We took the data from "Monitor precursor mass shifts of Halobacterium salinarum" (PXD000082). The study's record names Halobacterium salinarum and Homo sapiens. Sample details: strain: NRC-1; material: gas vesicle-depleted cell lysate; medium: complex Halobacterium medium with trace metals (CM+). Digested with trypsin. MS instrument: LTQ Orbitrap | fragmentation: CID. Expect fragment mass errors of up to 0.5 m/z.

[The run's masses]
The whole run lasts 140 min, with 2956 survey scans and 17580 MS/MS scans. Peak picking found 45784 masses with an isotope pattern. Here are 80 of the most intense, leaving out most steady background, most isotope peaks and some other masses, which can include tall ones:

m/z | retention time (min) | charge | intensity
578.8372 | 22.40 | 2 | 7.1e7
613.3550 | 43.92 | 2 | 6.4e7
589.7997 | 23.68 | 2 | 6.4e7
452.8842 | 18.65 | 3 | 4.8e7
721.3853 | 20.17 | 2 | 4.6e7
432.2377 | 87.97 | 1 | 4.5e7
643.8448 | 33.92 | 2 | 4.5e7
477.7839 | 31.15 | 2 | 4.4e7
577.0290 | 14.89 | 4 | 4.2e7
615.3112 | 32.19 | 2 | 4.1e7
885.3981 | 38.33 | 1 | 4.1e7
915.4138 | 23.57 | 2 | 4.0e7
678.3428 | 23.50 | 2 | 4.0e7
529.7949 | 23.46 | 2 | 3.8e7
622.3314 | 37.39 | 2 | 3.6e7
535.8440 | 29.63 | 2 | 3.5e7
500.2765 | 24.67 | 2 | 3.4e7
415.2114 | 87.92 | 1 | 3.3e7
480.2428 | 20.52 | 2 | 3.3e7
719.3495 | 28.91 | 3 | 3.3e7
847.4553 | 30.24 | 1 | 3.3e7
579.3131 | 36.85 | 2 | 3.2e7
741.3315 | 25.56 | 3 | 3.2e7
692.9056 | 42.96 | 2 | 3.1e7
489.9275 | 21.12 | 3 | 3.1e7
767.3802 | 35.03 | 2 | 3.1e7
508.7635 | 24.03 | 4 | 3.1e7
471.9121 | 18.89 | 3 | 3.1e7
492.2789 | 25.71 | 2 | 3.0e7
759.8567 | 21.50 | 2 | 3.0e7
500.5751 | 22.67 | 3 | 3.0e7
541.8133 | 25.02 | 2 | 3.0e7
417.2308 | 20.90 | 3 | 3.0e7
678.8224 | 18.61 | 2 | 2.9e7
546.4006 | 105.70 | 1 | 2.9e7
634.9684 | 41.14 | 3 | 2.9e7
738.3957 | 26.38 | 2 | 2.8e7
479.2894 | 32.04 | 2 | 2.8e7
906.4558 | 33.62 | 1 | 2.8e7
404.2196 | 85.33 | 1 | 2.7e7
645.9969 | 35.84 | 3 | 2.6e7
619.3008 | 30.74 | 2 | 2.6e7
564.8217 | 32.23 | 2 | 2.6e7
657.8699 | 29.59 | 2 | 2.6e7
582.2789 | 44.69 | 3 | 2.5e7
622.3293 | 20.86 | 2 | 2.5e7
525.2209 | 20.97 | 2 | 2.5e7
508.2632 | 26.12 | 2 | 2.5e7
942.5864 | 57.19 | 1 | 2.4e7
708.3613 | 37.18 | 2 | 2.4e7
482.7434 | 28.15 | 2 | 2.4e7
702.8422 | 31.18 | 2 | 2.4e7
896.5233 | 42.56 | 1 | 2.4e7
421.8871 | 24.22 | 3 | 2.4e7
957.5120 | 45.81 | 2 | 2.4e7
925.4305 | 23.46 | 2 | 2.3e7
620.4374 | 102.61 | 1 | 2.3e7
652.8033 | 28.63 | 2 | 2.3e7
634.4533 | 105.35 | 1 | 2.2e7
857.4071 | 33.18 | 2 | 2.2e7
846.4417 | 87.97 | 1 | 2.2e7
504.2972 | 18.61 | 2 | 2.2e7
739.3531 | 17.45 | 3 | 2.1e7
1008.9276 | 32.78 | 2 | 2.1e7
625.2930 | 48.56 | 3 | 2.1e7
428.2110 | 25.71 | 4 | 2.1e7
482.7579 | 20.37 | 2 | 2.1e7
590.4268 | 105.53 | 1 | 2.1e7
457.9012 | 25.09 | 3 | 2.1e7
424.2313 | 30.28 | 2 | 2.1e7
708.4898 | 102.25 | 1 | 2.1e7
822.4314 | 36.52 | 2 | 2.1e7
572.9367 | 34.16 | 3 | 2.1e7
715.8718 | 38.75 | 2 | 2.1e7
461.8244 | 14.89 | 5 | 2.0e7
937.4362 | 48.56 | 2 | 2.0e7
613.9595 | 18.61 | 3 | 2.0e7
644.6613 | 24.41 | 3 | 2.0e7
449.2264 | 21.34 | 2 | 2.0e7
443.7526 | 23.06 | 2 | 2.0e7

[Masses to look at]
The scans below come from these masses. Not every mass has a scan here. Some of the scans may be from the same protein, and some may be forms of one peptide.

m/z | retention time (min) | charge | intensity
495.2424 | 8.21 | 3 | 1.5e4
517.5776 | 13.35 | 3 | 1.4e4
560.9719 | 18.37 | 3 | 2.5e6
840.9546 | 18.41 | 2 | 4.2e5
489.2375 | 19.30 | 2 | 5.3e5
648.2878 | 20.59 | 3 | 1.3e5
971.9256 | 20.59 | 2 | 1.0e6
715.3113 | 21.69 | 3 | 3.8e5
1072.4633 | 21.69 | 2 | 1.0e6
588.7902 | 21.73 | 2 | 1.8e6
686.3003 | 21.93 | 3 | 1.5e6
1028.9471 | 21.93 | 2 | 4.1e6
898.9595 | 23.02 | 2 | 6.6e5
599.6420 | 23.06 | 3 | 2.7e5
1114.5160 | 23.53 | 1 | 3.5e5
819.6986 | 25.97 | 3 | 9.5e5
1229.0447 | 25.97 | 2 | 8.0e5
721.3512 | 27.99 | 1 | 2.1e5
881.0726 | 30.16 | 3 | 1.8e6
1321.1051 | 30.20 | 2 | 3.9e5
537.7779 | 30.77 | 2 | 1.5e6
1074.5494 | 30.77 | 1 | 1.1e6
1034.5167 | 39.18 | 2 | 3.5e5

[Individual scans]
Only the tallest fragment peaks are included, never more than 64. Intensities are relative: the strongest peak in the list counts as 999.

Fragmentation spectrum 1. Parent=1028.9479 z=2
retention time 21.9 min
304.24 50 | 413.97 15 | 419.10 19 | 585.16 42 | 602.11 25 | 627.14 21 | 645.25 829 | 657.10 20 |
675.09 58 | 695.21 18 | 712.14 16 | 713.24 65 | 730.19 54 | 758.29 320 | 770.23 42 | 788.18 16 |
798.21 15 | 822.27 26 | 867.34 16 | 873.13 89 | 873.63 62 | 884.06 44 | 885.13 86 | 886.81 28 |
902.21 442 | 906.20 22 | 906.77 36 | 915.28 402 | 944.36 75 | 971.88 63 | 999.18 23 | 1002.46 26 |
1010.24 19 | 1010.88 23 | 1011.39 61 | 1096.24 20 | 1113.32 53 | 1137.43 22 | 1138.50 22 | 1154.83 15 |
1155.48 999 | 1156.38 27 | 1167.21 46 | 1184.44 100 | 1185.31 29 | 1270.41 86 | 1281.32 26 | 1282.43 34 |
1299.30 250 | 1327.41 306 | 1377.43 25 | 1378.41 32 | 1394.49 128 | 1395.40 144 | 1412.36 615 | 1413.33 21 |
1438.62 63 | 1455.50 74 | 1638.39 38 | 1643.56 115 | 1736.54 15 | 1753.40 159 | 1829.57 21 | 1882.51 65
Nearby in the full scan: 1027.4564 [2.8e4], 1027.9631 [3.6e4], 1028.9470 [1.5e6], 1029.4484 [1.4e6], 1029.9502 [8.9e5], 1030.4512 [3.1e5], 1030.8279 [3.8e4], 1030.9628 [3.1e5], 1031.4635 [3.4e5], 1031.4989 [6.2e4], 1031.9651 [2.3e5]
Interpretation: NIGEGMQGDPNADLPEDER
Posterior probability: 0.99
Also possible: none close
Protein: Pyridoxal 5'-phosphate synthase subunit PdxS (pdxS, Q9HP57)
Ions assigned: y2 = 304.24, y3 = 419.10, y5 = 645.25, y6 = 758.29, y7 = 873.13, y8 = 944.36, y10 = 1155.48, y11 = 1270.41, y12 = 1327.41, y13 = 1455.50, y15 = 1643.56, y15 2+ = 822.27, y16 2+ = 886.81, y17 = 1829.57, y17 2+ = 915.28, y18 2+ = 971.88, b4 = 413.97, b6 = 602.11, b7 = 730.19, b9 = 902.21, b10 = 999.18, b11 = 1113.32, b12 = 1184.44, b13 = 1299.30, b14 = 1412.36, b16 = 1638.39, b17 = 1753.40, b18 = 1882.51, y5-H2O = 627.14, y10-H2O = 1137.43, y13-NH3 = 1438.62, y17-H2O 2+ = 906.20, b6-NH3 = 585.16, b7-H2O = 712.14, b7-NH3 = 713.24, b8-NH3 = 770.23, b9-H2O = 884.06, b9-NH3 = 885.13, b11-NH3 = 1096.24, b12-NH3 = 1167.21, b13-H2O = 1281.32, b13-NH3 = 1282.43, b14-H2O = 1394.49, b14-NH3 = 1395.40, b17-NH3 = 1736.54, b12 13C = 1185.31, b14 13C = 1413.33

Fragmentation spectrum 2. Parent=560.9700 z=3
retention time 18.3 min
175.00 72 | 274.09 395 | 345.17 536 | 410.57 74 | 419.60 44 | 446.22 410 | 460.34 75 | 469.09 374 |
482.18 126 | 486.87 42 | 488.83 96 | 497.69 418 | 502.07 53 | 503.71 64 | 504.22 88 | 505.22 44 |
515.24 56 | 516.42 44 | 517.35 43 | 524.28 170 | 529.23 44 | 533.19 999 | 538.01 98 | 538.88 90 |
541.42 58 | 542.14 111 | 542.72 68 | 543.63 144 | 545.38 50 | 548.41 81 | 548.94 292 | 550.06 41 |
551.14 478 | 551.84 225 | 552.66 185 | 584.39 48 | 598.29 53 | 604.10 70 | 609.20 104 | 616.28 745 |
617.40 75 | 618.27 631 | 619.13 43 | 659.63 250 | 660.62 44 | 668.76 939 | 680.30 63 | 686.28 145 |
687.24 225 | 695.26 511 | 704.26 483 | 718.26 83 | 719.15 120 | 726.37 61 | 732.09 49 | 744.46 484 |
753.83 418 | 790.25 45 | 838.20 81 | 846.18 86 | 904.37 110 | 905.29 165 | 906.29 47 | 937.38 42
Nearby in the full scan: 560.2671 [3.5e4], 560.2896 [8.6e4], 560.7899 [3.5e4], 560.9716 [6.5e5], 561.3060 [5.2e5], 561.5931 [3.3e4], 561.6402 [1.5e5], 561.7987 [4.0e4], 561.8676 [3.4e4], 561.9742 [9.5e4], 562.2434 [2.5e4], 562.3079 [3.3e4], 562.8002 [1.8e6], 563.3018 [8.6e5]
Interpretation: HATATPTTGVGAGITAVR
Posterior probability: 0.99
Also possible: none close
Protein: Hydroxymethylpyrimidine phosphate kinase (thiD, Q9HMC6)
Ions assigned: y1 = 175.00, y2 = 274.09, y3 = 345.17, y4 = 446.22, y6 = 616.28, y7 = 687.24, y8 = 744.46, y12 2+ = 551.84, y15 2+ = 686.28, b5 = 482.18, b7 = 680.30, b9 2+ = 419.60, b10 = 937.38, b10 2+ = 469.09, b11 2+ = 497.69, b12 2+ = 533.19, b14 2+ = 618.27, b15 2+ = 668.76, b16 2+ = 704.26, b17 2+ = 753.83, y6-H2O = 598.29, y8-H2O = 726.37, y12-H2O 2+ = 542.72, b11-H2O 2+ = 488.83, b12-H2O 2+ = 524.28, b14-H2O 2+ = 609.20, b16-H2O 2+ = 695.26, y6 13C = 617.40

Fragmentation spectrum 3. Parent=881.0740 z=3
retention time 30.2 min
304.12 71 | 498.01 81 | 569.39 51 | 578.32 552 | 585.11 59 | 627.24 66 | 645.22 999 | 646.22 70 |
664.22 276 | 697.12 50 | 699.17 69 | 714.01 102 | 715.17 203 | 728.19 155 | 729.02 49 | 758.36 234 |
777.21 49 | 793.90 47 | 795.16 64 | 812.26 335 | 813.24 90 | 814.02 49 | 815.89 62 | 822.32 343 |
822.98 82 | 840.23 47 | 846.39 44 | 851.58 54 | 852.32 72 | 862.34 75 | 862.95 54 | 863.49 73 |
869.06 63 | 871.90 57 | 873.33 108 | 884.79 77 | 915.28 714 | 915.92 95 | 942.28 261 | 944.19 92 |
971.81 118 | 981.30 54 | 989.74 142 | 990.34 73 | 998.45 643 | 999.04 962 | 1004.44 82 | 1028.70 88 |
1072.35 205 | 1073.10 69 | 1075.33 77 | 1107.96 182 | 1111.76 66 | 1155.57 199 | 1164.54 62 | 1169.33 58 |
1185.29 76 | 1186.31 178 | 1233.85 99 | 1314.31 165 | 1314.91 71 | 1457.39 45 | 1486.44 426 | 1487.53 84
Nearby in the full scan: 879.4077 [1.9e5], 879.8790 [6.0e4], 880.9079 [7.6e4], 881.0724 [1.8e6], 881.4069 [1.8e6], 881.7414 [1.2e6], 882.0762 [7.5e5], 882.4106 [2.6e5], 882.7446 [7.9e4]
Compared with scan 1, this peptide measures about 584.32 Da heavier. The peaks in common include that scan's y2, y5, y6, y7, y8, y15 2+, y17 2+ and y18 2+. Shifted by that mass: that scan's b4 to 998.45 (b10 here), b6 to 1186.31 (b12 here), b7 to 1314.31 (b13 here), b9 to 1486.44 (b15 here).
Interpretation: LAEIASNIGEGMQGDPNADLPEDER
Posterior probability: 0.99
Also possible: none close
Protein: Pyridoxal 5'-phosphate synthase subunit PdxS (pdxS, Q9HP57)
Ions assigned: y2 = 304.12, y5 = 645.22, y6 = 758.36, y7 = 873.33, y8 = 944.19, y10 2+ = 578.32, y12 2+ = 664.22, y13 2+ = 728.19, y14 2+ = 793.90, y15 2+ = 822.32, y17 2+ = 915.28, y18 2+ = 971.81, y19 2+ = 1028.70, y20 2+ = 1072.35, y21 2+ = 1107.96, y22 2+ = 1164.54, b5 = 498.01, b6 = 585.11, b7 = 699.17, b8 = 812.26, b10 = 998.45, b12 = 1186.31, b13 = 1314.31, b15 = 1486.44, b18 2+ = 884.79, b19 2+ = 942.28, b20 2+ = 999.04, b24 2+ = 1233.85, y5-H2O = 627.24, b9-NH3 = 852.32, b10-NH3 = 981.30, b17-H2O 2+ = 840.23, b20-H2O 2+ = 989.74, y10 or y22-H2O 2+ = 1155.57, y5 13C = 646.22, b8 13C = 813.24, b15 13C = 1487.53

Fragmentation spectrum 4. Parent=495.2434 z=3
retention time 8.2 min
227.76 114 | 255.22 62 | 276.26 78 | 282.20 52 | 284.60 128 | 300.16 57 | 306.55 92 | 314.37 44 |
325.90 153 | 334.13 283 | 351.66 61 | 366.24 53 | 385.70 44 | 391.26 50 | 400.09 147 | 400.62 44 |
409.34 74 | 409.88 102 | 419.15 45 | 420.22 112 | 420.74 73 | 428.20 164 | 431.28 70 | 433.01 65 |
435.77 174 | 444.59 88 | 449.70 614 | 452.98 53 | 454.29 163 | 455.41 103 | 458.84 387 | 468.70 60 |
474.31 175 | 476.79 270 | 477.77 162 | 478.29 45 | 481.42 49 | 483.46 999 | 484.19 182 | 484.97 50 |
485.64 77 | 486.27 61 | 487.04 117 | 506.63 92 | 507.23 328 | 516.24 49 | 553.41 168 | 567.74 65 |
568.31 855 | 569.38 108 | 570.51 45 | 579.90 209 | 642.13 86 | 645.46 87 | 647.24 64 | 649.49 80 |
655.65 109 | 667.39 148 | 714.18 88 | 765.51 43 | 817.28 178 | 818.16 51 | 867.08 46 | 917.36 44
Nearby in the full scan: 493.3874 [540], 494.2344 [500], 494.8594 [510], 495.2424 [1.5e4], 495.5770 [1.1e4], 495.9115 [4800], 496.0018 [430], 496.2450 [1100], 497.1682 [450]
Interpretation: TKGEAGTGDVNQAVH
Posterior probability: 0.99
Also possible: none close
Protein: Pyridoxal 5'-phosphate synthase subunit PdxS (pdxS, Q9HP57)
Ions assigned: y2 = 255.22, y4 = 454.29, y4 2+ = 227.76, y5 = 568.31, y5 2+ = 284.60, y6 = 667.39, y6 2+ = 334.13, y8 2+ = 420.22, b5 = 487.04, b7 = 645.46, b8 2+ = 351.66, b9 = 817.28, b9 2+ = 409.34, b10 2+ = 458.84, b12 2+ = 579.90, b10-H2O 2+ = 449.70, b11-H2O 2+ or b11-NH3 2+ = 507.23, y5 13C = 569.38, b9 13C = 818.16

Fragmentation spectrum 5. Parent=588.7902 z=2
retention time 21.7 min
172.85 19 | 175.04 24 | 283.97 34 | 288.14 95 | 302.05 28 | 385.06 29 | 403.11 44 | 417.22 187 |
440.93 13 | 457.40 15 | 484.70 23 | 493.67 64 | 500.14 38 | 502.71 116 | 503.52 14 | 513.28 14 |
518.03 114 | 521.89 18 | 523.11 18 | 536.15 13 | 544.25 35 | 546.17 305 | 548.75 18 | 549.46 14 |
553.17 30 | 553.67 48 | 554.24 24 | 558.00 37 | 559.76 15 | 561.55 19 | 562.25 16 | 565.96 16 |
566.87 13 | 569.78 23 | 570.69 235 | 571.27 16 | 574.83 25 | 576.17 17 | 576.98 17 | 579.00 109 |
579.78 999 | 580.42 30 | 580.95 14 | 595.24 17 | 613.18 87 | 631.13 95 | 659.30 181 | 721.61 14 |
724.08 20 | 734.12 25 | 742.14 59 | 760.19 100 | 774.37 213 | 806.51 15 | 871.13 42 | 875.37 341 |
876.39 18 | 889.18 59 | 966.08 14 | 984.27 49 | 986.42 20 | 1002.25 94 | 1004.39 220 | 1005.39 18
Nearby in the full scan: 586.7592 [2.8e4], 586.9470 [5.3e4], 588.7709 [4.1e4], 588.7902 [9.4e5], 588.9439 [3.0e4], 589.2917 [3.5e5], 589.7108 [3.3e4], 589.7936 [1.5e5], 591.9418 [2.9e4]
Interpretation: ATETDLEELR
Posterior probability: 0.99
Also possible: none close
Protein: Pyridoxal 5'-phosphate synthase subunit PdxS (pdxS, Q9HP57)
Ions assigned: y1 = 175.04, y2 = 288.14, y3 = 417.22, y4 = 546.17, y5 = 659.30, y6 = 774.37, y7 = 875.37, y8 = 1004.39, y8 2+ = 502.71, y9 2+ = 553.17, b3 = 302.05, b4 = 403.11, b5 = 518.03, b6 = 631.13, b7 = 760.19, b8 = 889.18, b9 = 1002.25, y8-H2O = 986.42, b3-H2O = 283.97, b4-H2O = 385.06, b5-H2O = 500.14, b6-H2O = 613.18, b7-H2O = 742.14, b8-H2O = 871.13, b9-H2O = 984.27, prec-H2O 2+ = 579.78, y7 13C = 876.39, y8 13C = 1005.39

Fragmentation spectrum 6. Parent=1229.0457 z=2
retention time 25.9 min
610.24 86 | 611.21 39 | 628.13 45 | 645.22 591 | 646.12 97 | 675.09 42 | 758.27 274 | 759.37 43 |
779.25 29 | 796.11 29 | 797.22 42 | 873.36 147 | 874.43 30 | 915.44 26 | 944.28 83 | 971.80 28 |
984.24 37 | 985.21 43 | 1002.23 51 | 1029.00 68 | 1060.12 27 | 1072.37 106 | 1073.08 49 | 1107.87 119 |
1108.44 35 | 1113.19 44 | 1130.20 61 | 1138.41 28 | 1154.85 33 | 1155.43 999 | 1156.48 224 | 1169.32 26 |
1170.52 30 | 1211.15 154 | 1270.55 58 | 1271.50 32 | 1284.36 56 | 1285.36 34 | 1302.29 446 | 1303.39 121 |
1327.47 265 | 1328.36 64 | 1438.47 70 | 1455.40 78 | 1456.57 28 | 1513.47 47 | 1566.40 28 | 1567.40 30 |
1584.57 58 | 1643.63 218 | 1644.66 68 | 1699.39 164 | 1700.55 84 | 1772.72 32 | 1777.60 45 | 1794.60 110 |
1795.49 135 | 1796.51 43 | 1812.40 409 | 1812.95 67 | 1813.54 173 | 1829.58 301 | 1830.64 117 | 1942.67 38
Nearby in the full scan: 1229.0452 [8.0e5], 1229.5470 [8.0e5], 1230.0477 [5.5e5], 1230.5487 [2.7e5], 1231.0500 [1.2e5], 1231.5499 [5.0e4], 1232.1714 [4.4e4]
Against scan 3, the neutral mass is about 184.12 Da lighter. The peaks in common include scan 3's y6, y7, y8, y17 2+, y18 2+, y19 2+, y20 2+ and y21 2+. Shifted by that mass: that scan's b12 to 1002.23 (b10 here), b13 to 1130.20 (b11 here), b15 to 1302.29 (b13 here).
Interpretation: EIASNIGEGMQGDPNADLPEDER
Posterior probability: 0.99
Also possible: none close
Protein: Pyridoxal 5'-phosphate synthase subunit PdxS (pdxS, Q9HP57)
Ions assigned: y5 = 645.22, y6 = 758.27, y7 = 873.36, y8 = 944.28, y10 = 1155.43, y11 = 1270.55, y12 = 1327.47, y13 = 1455.40, y15 = 1643.63, y16 = 1772.72, y17 = 1829.58, y17 2+ = 915.44, y18 = 1942.67, y18 2+ = 971.80, y19 2+ = 1029.00, y20 2+ = 1072.37, y21 2+ = 1107.87, b10 = 1002.23, b11 = 1130.20, b13 = 1302.29, b15 = 1513.47, b16 = 1584.57, b17 = 1699.39, b18 = 1812.40, y10-NH3 = 1138.41, y13-NH3 = 1438.47, b6-H2O = 610.24, b8-NH3 = 797.22, b10-H2O = 984.24, b10-NH3 = 985.21, b12-H2O = 1169.32, b12-NH3 = 1170.52, b13-H2O = 1284.36, b16-NH3 = 1567.40, b18-H2O = 1794.60, b18-NH3 = 1795.49, y5 13C = 646.12, y6 13C = 759.37, y7 13C = 874.43, y10 13C = 1156.48, y11 13C = 1271.50, b13 13C = 1303.39, y12 13C = 1328.36, y13 13C = 1456.57, y15 13C = 1644.66, b17 13C = 1700.55, b18-NH3 13C = 1796.51, y17 13C = 1830.64

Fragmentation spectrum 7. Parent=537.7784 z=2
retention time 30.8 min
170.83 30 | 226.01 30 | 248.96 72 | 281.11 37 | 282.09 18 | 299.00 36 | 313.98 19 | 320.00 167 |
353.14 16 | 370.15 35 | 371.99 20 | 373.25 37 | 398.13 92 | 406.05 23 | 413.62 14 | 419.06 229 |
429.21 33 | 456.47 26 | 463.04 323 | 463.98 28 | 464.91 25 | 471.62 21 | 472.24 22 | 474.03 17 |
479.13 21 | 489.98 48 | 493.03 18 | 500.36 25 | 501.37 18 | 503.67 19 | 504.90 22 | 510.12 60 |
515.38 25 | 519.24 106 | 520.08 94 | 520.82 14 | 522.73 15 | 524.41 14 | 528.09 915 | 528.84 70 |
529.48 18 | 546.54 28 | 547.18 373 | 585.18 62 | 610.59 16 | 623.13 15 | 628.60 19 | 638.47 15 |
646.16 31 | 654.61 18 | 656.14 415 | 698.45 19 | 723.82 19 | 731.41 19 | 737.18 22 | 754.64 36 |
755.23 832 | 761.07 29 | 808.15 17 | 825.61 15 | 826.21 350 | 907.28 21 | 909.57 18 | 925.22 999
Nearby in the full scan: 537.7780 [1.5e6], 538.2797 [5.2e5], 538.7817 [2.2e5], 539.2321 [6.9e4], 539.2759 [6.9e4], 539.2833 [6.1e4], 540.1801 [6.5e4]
Interpretation: IAEDVGAVAVM
Posterior probability: 0.99
Also possible: none close
Protein: Pyridoxal 5'-phosphate synthase subunit PdxS (pdxS, Q9HP57)
Ions assigned: y2 = 248.96, y3 = 320.00, y4 = 419.06, y6 = 547.18, y7 = 646.16, b5 = 528.09, b6 = 585.18, b7 = 656.14, b8 = 755.23, b9 = 826.21, b10 = 925.22, b5-H2O = 510.12, b8-H2O = 737.18, b10-H2O = 907.28

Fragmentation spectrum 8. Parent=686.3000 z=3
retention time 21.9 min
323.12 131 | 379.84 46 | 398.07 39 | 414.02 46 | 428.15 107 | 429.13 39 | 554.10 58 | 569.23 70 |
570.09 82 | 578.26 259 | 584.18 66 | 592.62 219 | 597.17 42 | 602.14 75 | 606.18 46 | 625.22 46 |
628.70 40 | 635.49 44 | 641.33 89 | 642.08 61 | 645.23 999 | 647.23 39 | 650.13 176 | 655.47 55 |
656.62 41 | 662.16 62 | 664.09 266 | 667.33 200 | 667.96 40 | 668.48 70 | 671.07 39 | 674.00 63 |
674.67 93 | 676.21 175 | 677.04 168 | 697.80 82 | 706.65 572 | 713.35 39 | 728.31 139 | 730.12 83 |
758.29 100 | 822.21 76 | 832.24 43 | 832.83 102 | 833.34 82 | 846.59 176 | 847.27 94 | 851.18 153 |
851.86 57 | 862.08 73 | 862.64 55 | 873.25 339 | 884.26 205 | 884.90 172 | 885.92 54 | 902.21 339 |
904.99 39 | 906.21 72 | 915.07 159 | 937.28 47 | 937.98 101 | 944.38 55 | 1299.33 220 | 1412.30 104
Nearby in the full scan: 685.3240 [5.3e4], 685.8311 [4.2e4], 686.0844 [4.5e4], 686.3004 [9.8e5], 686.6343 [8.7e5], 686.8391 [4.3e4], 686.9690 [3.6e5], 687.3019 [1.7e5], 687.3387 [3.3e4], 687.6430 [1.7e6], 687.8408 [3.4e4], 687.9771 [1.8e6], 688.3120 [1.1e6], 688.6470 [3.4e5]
The same neutral mass as scan 1, at another charge and at about the same time. Shared peaks include scan 1's b13, b14, y5, y6, y7, y8, y15 2+ and y17 2+.
Interpretation: NIGEGMQGDPNADLPEDER
Posterior probability: 0.99
Also possible: none close
Protein: Pyridoxal 5'-phosphate synthase subunit PdxS (pdxS, Q9HP57)
Ions assigned: y5 = 645.23, y5 2+ = 323.12, y6 = 758.29, y7 = 873.25, y8 = 944.38, y10 2+ = 578.26, y12 2+ = 664.09, y13 2+ = 728.31, y15 2+ = 822.21, y17 2+ = 915.07, b4 = 414.02, b6 = 602.14, b7 = 730.12, b9 = 902.21, b12 2+ = 592.62, b13 = 1299.33, b13 2+ = 650.13, b14 = 1412.30, b14 2+ = 706.65, y10-H2O 2+ = 569.23, y17-H2O 2+ = 906.21, b9-H2O = 884.26, b13-H2O 2+ = 641.33, b14-H2O 2+ = 697.80

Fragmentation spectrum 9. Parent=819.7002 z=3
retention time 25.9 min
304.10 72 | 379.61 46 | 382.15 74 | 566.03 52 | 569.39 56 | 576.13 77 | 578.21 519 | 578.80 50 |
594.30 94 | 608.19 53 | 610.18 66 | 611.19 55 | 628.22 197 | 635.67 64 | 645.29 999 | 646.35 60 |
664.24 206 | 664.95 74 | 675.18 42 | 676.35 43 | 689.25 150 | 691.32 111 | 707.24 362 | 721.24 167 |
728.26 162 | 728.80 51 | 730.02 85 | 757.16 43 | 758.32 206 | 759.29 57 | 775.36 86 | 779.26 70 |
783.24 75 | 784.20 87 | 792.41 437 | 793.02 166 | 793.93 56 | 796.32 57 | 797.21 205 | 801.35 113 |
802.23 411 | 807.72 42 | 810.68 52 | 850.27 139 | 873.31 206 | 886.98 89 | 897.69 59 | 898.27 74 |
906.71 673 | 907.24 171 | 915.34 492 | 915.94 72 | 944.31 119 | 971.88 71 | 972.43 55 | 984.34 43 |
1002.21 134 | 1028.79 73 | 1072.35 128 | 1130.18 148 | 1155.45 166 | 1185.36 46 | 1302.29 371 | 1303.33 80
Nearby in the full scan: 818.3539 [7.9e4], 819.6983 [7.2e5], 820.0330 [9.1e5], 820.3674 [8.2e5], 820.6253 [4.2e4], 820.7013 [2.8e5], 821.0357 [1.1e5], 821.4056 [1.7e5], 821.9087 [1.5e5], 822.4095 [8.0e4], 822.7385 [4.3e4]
Same neutral mass as scan 6, in a different charge state and at about the same time. Shared peaks include that scan's y6, y7, y8, y10, y17 2+, y18 2+, y19 2+ and y20 2+.
Interpretation: EIASNIGEGMQGDPNADLPEDER
Posterior probability: 0.99
Also possible: none close
Protein: Pyridoxal 5'-phosphate synthase subunit PdxS (pdxS, Q9HP57)
Ions assigned: y2 = 304.10, y5 = 645.29, y6 = 758.32, y6 2+ = 379.61, y7 = 873.31, y8 = 944.31, y10 = 1155.45, y10 2+ = 578.21, y11 2+ = 635.67, y12 2+ = 664.24, y13 2+ = 728.26, y16 2+ = 886.98, y17 2+ = 915.34, y18 2+ = 971.88, y19 2+ = 1028.79, y20 2+ = 1072.35, b6 = 628.22, b10 = 1002.21, b11 = 1130.18, b12 2+ = 594.30, b13 = 1302.29, b15 2+ = 757.16, b16 2+ = 792.41, b17 2+ = 850.27, b18 2+ = 906.71, b6-H2O = 610.18, b8-H2O = 796.32, b8-NH3 = 797.21, b10-H2O = 984.34, b14-H2O 2+ = 691.32, y5 13C = 646.35, y6 13C = 759.29, b13 13C = 1303.33

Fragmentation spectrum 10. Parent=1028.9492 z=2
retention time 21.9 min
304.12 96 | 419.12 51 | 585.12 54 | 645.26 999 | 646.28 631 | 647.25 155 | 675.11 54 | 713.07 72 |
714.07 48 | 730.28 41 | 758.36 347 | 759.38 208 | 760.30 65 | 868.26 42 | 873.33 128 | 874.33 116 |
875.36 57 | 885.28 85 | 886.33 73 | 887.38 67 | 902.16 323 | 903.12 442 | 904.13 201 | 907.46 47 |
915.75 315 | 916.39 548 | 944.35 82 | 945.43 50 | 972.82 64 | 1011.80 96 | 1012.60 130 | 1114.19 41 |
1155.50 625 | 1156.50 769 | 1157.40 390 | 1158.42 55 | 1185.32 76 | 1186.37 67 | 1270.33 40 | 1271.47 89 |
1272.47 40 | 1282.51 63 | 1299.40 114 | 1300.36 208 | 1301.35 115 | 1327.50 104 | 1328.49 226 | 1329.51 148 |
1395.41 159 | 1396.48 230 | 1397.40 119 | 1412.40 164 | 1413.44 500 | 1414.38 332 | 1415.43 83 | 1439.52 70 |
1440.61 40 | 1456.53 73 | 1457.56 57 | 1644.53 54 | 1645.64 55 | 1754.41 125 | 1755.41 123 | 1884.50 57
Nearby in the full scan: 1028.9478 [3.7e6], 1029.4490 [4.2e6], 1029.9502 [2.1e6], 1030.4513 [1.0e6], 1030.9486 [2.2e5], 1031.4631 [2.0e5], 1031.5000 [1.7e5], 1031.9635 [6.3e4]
Same precursor as scan 1 and at about the same time. Shared peaks include scan 1's y3, y5, y6, y7, y8, y10, y12 and y17 2+.
Interpretation: NIGEGMQGDPNADLPEDER
Posterior probability: 0.99
Also possible: none close
Protein: Pyridoxal 5'-phosphate synthase subunit PdxS (pdxS, Q9HP57)
Ions assigned: y2 = 304.12, y3 = 419.12, y5 = 645.26, y6 = 758.36, y7 = 873.33, y8 = 944.35, y10 = 1155.50, y12 = 1327.50, y17 2+ = 915.75, b7 = 730.28, b9 = 902.16, b13 = 1299.40, b6-NH3 = 585.12, b9-NH3 = 885.28, b13-NH3 = 1282.51, a12 = 1156.50, a13 = 1271.47, y6 13C = 759.38, y8 13C = 945.43

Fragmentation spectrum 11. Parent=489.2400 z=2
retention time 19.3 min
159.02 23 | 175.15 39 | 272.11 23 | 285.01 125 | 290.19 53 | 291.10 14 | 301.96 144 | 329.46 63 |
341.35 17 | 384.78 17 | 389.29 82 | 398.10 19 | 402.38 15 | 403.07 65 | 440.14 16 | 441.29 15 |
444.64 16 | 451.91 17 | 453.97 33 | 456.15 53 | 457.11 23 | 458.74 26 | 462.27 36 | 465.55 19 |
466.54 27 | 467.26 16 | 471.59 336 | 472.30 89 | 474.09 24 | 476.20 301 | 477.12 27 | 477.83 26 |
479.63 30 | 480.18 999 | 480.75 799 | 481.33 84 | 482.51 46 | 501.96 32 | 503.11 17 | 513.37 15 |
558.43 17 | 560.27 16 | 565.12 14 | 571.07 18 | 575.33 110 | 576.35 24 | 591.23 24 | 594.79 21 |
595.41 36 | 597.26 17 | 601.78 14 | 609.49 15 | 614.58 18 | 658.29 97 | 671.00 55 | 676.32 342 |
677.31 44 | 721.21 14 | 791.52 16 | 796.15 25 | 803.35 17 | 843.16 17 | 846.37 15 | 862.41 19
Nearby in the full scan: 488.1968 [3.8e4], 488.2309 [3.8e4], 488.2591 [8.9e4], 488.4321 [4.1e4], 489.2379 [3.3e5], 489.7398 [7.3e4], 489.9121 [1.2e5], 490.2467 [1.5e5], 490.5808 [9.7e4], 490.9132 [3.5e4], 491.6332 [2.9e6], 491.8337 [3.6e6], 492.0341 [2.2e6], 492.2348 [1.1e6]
Interpretation: WDTVSVDR
Posterior probability: 0.95
Also possible: none close
Protein: Hydroxymethylpyrimidine phosphate kinase (thiD, Q9HMC6)
Ions assigned: y1 = 175.15, y2 = 290.19, y3 = 389.29, y4 = 476.20, y5 = 575.33, y6 = 676.32, b2 = 301.96, b3 = 403.07, y2-H2O = 272.11, y6-H2O = 658.29, b2-NH3 = 285.01, prec-H2O 2+ = 480.18, y4 13C = 477.12, y5 13C = 576.35, y6 13C = 677.31

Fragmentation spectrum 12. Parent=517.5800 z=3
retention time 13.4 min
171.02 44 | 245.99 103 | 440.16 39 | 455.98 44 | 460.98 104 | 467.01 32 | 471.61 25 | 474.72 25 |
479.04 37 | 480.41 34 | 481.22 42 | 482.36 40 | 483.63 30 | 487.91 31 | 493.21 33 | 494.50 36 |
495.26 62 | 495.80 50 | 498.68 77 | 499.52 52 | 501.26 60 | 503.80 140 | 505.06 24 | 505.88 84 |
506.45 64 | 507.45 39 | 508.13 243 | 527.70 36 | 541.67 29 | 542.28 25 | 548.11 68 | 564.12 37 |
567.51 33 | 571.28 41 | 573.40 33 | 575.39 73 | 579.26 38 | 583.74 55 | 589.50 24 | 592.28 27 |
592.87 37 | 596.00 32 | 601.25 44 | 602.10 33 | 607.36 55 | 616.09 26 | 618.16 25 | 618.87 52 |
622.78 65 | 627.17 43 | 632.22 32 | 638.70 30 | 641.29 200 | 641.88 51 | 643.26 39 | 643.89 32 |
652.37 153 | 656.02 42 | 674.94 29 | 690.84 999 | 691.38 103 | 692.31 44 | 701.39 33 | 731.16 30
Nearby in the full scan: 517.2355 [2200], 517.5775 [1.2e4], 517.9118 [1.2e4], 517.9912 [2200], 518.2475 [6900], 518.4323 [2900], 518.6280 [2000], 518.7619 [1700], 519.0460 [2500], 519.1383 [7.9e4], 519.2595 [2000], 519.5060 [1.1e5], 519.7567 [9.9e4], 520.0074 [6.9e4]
Interpretation: AVVDAVNNHDDPER
Posterior probability: 0.60
Also possible: none close
Protein: Pyridoxal 5'-phosphate synthase subunit PdxS (pdxS, Q9HP57), if the peptide is right
Ions assigned: y11 2+ = 641.29, y12 2+ = 690.84, b2 = 171.02, b7-NH3 = 652.37, b9 2+ or y12 3+ = 460.98

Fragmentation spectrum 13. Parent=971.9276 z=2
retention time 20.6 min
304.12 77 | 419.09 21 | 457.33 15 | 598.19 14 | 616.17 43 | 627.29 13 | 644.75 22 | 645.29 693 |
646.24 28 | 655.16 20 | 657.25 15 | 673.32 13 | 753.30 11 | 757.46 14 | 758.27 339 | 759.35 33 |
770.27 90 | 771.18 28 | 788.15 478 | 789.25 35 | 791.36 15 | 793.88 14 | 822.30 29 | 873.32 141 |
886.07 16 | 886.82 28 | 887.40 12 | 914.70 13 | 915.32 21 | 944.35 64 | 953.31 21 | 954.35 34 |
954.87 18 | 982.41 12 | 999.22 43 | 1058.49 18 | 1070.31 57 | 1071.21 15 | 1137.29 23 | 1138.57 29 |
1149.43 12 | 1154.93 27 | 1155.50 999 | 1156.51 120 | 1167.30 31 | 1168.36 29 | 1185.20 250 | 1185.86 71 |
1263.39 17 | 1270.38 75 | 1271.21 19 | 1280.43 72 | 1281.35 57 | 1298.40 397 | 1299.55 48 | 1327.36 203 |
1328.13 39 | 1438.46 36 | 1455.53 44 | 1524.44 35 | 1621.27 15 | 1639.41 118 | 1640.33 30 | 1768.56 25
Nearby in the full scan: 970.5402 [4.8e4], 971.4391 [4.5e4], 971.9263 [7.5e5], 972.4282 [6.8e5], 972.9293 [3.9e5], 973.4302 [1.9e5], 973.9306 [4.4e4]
Relative to scan 8, this peptide measures about 114.04 Da lighter. Shared peaks include scan 8's y5, y6, y7, y8, y15 2+ and y17 2+. Moved by the same mass: scan 8's b7 to 616.17 (b6 here), b9 to 788.15 (b8 here), b13 to 1185.20 (b12 here), b14 to 1298.40 (b13 here).
Interpretation: IGEGMQGDPNADLPEDER
Posterior probability: 0.99
Also possible: none close
Protein: Pyridoxal 5'-phosphate synthase subunit PdxS (pdxS, Q9HP57)
Ions assigned: y2 = 304.12, y3 = 419.09, y5 = 645.29, y6 = 758.27, y7 = 873.32, y8 = 944.35, y10 = 1155.50, y12 = 1327.36, y13 = 1455.53, y15 2+ = 822.30, y16 2+ = 886.82, y17 2+ = 915.32, b6 = 616.17, b8 = 788.15, b10 = 999.22, b11 = 1070.31, b12 = 1185.20, b13 = 1298.40, b15 = 1524.44, b16 = 1639.41, b17 = 1768.56, y10-H2O = 1137.29, y10-NH3 = 1138.57, y13-NH3 = 1438.46, b6-H2O = 598.19, b8-H2O = 770.27, b12-H2O = 1167.30, b13-H2O = 1280.43, y5 13C = 646.24, y6 13C = 759.35, b8 13C = 789.25, b11 13C = 1071.21, y10 13C = 1156.51, b13 13C = 1299.55, b16 13C = 1640.33

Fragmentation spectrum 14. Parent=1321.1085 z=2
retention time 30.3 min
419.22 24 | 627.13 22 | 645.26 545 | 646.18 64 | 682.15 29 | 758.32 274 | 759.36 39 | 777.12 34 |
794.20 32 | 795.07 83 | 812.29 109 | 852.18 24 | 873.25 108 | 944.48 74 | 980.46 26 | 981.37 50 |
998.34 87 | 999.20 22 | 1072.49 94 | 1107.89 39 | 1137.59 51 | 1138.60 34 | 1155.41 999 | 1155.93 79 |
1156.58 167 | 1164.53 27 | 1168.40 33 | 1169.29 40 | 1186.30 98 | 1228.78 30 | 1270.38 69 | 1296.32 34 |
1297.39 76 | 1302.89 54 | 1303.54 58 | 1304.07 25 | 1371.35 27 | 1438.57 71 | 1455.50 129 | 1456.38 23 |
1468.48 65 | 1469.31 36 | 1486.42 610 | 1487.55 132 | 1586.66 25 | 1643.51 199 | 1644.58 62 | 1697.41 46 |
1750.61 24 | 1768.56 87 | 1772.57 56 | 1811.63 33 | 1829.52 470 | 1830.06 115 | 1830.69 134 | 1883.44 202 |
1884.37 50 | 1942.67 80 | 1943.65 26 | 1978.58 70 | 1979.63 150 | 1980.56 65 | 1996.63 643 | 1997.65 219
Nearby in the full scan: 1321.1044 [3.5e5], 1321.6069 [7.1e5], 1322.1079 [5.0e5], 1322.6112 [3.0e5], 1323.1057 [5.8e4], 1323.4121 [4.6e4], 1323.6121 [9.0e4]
The same neutral mass as scan 3, in a different charge state and at about the same time. Shared peaks include that scan's b15, y5, y6, y7, y8, y20 2+, y21 2+ and y22 2+.
Interpretation: LAEIASNIGEGMQGDPNADLPEDER
Posterior probability: 0.99
Also possible: none close
Protein: Pyridoxal 5'-phosphate synthase subunit PdxS (pdxS, Q9HP57)
Ions assigned: y3 = 419.22, y5 = 645.26, y6 = 758.32, y7 = 873.25, y8 = 944.48, y10 = 1155.41, y11 = 1270.38, y13 = 1455.50, y14 = 1586.66, y15 = 1643.51, y16 = 1772.57, y17 = 1829.52, y18 = 1942.67, y20 2+ = 1072.49, y21 2+ = 1107.89, y22 2+ = 1164.53, y23 2+ = 1228.78, b8 = 812.29, b10 = 998.34, b12 = 1186.30, b14 = 1371.35, b15 = 1486.42, b18 = 1768.56, b19 = 1883.44, b20 = 1996.63, y5-H2O = 627.13, y13-NH3 = 1438.57, y17-H2O = 1811.63, b7-NH3 = 682.15, b8-H2O = 794.20, b8-NH3 = 795.07, b9-NH3 = 852.18, b10-H2O = 980.46, b10-NH3 = 981.37, b12-H2O = 1168.40, b12-NH3 = 1169.29, b13-H2O = 1296.32, b13-NH3 = 1297.39, b15-H2O = 1468.48, b18-H2O = 1750.61, b20-NH3 = 1979.63, y5 13C = 646.18, y6 13C = 759.36, b10 13C = 999.20, y13 13C = 1456.38, b15-H2O 13C = 1469.31, b15 13C = 1487.55, y15 13C = 1644.58, b19 13C = 1884.37, y18 13C = 1943.65, b20-NH3 13C = 1980.56, b20 13C = 1997.65

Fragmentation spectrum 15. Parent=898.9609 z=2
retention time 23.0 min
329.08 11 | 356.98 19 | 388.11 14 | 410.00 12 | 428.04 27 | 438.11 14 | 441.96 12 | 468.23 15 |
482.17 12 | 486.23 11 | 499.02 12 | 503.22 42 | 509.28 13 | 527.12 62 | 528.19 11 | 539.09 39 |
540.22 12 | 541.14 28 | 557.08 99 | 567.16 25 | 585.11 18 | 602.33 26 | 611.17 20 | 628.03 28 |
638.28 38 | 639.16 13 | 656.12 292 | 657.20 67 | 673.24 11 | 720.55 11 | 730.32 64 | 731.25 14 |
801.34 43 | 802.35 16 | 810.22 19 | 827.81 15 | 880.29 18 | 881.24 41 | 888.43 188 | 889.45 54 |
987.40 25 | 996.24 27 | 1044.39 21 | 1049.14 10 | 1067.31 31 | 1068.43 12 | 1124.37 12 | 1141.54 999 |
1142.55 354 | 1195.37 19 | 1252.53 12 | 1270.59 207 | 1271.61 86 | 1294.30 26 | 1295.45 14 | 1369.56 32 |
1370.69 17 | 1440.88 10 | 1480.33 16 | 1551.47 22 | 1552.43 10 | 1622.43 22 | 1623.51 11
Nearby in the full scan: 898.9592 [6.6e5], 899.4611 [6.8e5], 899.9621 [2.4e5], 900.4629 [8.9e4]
Interpretation: AAVDAVEPGVSAGAVDAAAR
Posterior probability: 0.99
Also possible: none close
Protein: Probable Xaa-Pro dipeptidase (pepQ1, Q9HRF6)
Ions assigned: y5 = 503.22, y6 = 602.33, y8 = 730.32, y9 = 801.34, y10 = 888.43, y11 = 987.40, y12 = 1044.39, y13 = 1141.54, y14 = 1270.59, y15 = 1369.56, b5 = 428.04, b6 = 527.12, b7 = 656.12, b11 = 996.24, b12 = 1067.31, b15 = 1294.30, b18 = 1551.47, b7-H2O = 638.28, a7 = 628.03, a10 = 881.24, b6 13C = 528.19, b7-H2O 13C = 639.16, b7 13C = 657.20, y8 13C = 731.25, y9 13C = 802.35, y10 13C = 889.45, b12 13C = 1068.43, y13 13C = 1142.55, y14 13C = 1271.61, b15 13C = 1295.45, y15 13C = 1370.69, b18 13C = 1552.43

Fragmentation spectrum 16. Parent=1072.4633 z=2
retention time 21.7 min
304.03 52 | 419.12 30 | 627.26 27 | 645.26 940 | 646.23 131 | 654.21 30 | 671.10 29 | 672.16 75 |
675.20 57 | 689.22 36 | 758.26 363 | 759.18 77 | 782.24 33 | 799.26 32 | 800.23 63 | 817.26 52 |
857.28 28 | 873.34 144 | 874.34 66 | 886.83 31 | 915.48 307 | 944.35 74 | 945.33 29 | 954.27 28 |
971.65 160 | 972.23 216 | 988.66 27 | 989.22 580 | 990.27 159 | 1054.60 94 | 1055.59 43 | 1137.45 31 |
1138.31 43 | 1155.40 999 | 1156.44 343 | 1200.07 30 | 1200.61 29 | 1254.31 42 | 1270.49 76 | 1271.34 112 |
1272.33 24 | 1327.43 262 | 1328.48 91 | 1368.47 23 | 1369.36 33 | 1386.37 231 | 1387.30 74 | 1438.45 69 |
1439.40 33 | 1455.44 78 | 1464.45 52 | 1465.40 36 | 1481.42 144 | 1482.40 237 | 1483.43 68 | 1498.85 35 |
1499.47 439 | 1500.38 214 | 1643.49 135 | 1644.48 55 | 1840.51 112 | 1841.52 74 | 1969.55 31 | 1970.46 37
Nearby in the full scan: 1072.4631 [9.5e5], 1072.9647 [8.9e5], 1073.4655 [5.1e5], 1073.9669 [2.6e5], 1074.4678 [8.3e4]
Against scan 10, the neutral mass is about 87.03 Da heavier. The peaks in common include that scan's y3, y5, y6, y7, y8, y10, y12 and y17 2+. Moved by the same mass: scan 10's b7 to 817.26 (b8 here), b9 to 989.22 (b10 here), b13 to 1386.37 (b14 here).
Interpretation: SNIGEGMQGDPNADLPEDER
Posterior probability: 0.99
Also possible: none close
Protein: Pyridoxal 5'-phosphate synthase subunit PdxS (pdxS, Q9HP57)
Ions assigned: y2 = 304.03, y3 = 419.12, y5 = 645.26, y6 = 758.26, y7 = 873.34, y8 = 944.35, y10 = 1155.40, y11 = 1270.49, y12 = 1327.43, y13 = 1455.44, y15 = 1643.49, y16 2+ = 886.83, y17 2+ = 915.48, y18 2+ = 971.65, b7 = 689.22, b8 = 817.26, b10 = 989.22, b13 = 1271.34, b14 = 1386.37, b15 = 1499.47, b18 = 1840.51, b19 = 1969.55, y10-H2O = 1137.45, y10-NH3 = 1138.31, y13-NH3 = 1438.45, b7-H2O = 671.10, b7-NH3 = 672.16, b8-H2O = 799.26, b8-NH3 = 800.23, b9-NH3 = 857.28, b10-NH3 = 972.23, b13-NH3 = 1254.31, b14-H2O = 1368.47, b14-NH3 = 1369.36, b15-H2O = 1481.42, b15-NH3 = 1482.40, y5 13C = 646.23, y6 13C = 759.18, y8 13C = 945.33, b10 13C = 990.27, y10 13C = 1156.44, b13 13C = 1272.33, y12 13C = 1328.48, b14 13C = 1387.30, y13-NH3 13C = 1439.40, b15-NH3 13C = 1483.43, b15 13C = 1500.38, y15 13C = 1644.48, b18 13C = 1841.52, b19 13C = 1970.46

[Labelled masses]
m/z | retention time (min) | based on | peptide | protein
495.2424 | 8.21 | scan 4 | TKGEAGTGDVNQAVH | pdxS
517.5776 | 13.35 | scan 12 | AVVDAVNNHDDPER (uncertain) | pdxS, if the peptide is right
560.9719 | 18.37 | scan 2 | HATATPTTGVGAGITAVR | thiD
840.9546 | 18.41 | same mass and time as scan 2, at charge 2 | HATATPTTGVGAGITAVR | thiD
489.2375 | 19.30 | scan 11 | WDTVSVDR | thiD
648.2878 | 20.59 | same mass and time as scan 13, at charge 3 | IGEGMQGDPNADLPEDER | pdxS
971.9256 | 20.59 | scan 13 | IGEGMQGDPNADLPEDER | pdxS
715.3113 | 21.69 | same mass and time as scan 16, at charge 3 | SNIGEGMQGDPNADLPEDER | pdxS
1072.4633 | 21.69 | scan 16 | SNIGEGMQGDPNADLPEDER | pdxS
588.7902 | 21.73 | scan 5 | ATETDLEELR | pdxS
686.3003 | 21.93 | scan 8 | NIGEGMQGDPNADLPEDER | pdxS
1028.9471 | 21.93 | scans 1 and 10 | NIGEGMQGDPNADLPEDER | pdxS
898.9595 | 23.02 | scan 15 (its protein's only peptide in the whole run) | AAVDAVEPGVSAGAVDAAAR | pepQ1 (rests on one peptide)
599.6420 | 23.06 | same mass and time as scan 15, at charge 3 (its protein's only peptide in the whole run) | AAVDAVEPGVSAGAVDAAAR | pepQ1 (rests on one peptide)
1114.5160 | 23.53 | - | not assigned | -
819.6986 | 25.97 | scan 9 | EIASNIGEGMQGDPNADLPEDER | pdxS
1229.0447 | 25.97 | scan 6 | EIASNIGEGMQGDPNADLPEDER | pdxS
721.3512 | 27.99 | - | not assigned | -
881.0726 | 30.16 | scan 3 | LAEIASNIGEGMQGDPNADLPEDER | pdxS
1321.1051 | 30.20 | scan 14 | LAEIASNIGEGMQGDPNADLPEDER | pdxS
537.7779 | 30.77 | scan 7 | IAEDVGAVAVM | pdxS
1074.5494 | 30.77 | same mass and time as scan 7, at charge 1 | IAEDVGAVAVM | pdxS
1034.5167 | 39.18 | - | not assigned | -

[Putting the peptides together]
- Scans 1, 3, 4, 5, 6, 7, 8, 9, 10, 13, 14 and 16: 8 peptides of Pyridoxal 5'-phosphate synthase subunit PdxS (pdxS, Q9HP57). These scans cover residues 2-11, 41-51, 156-170 and 272-296 of its 302 residues. Scan 12 may belong here too.
- Scans 2 and 11: 2 peptides of Hydroxymethylpyrimidine phosphate kinase (thiD, Q9HMC6). These scans cover residues 256-273 and 370-377 of its 445 residues.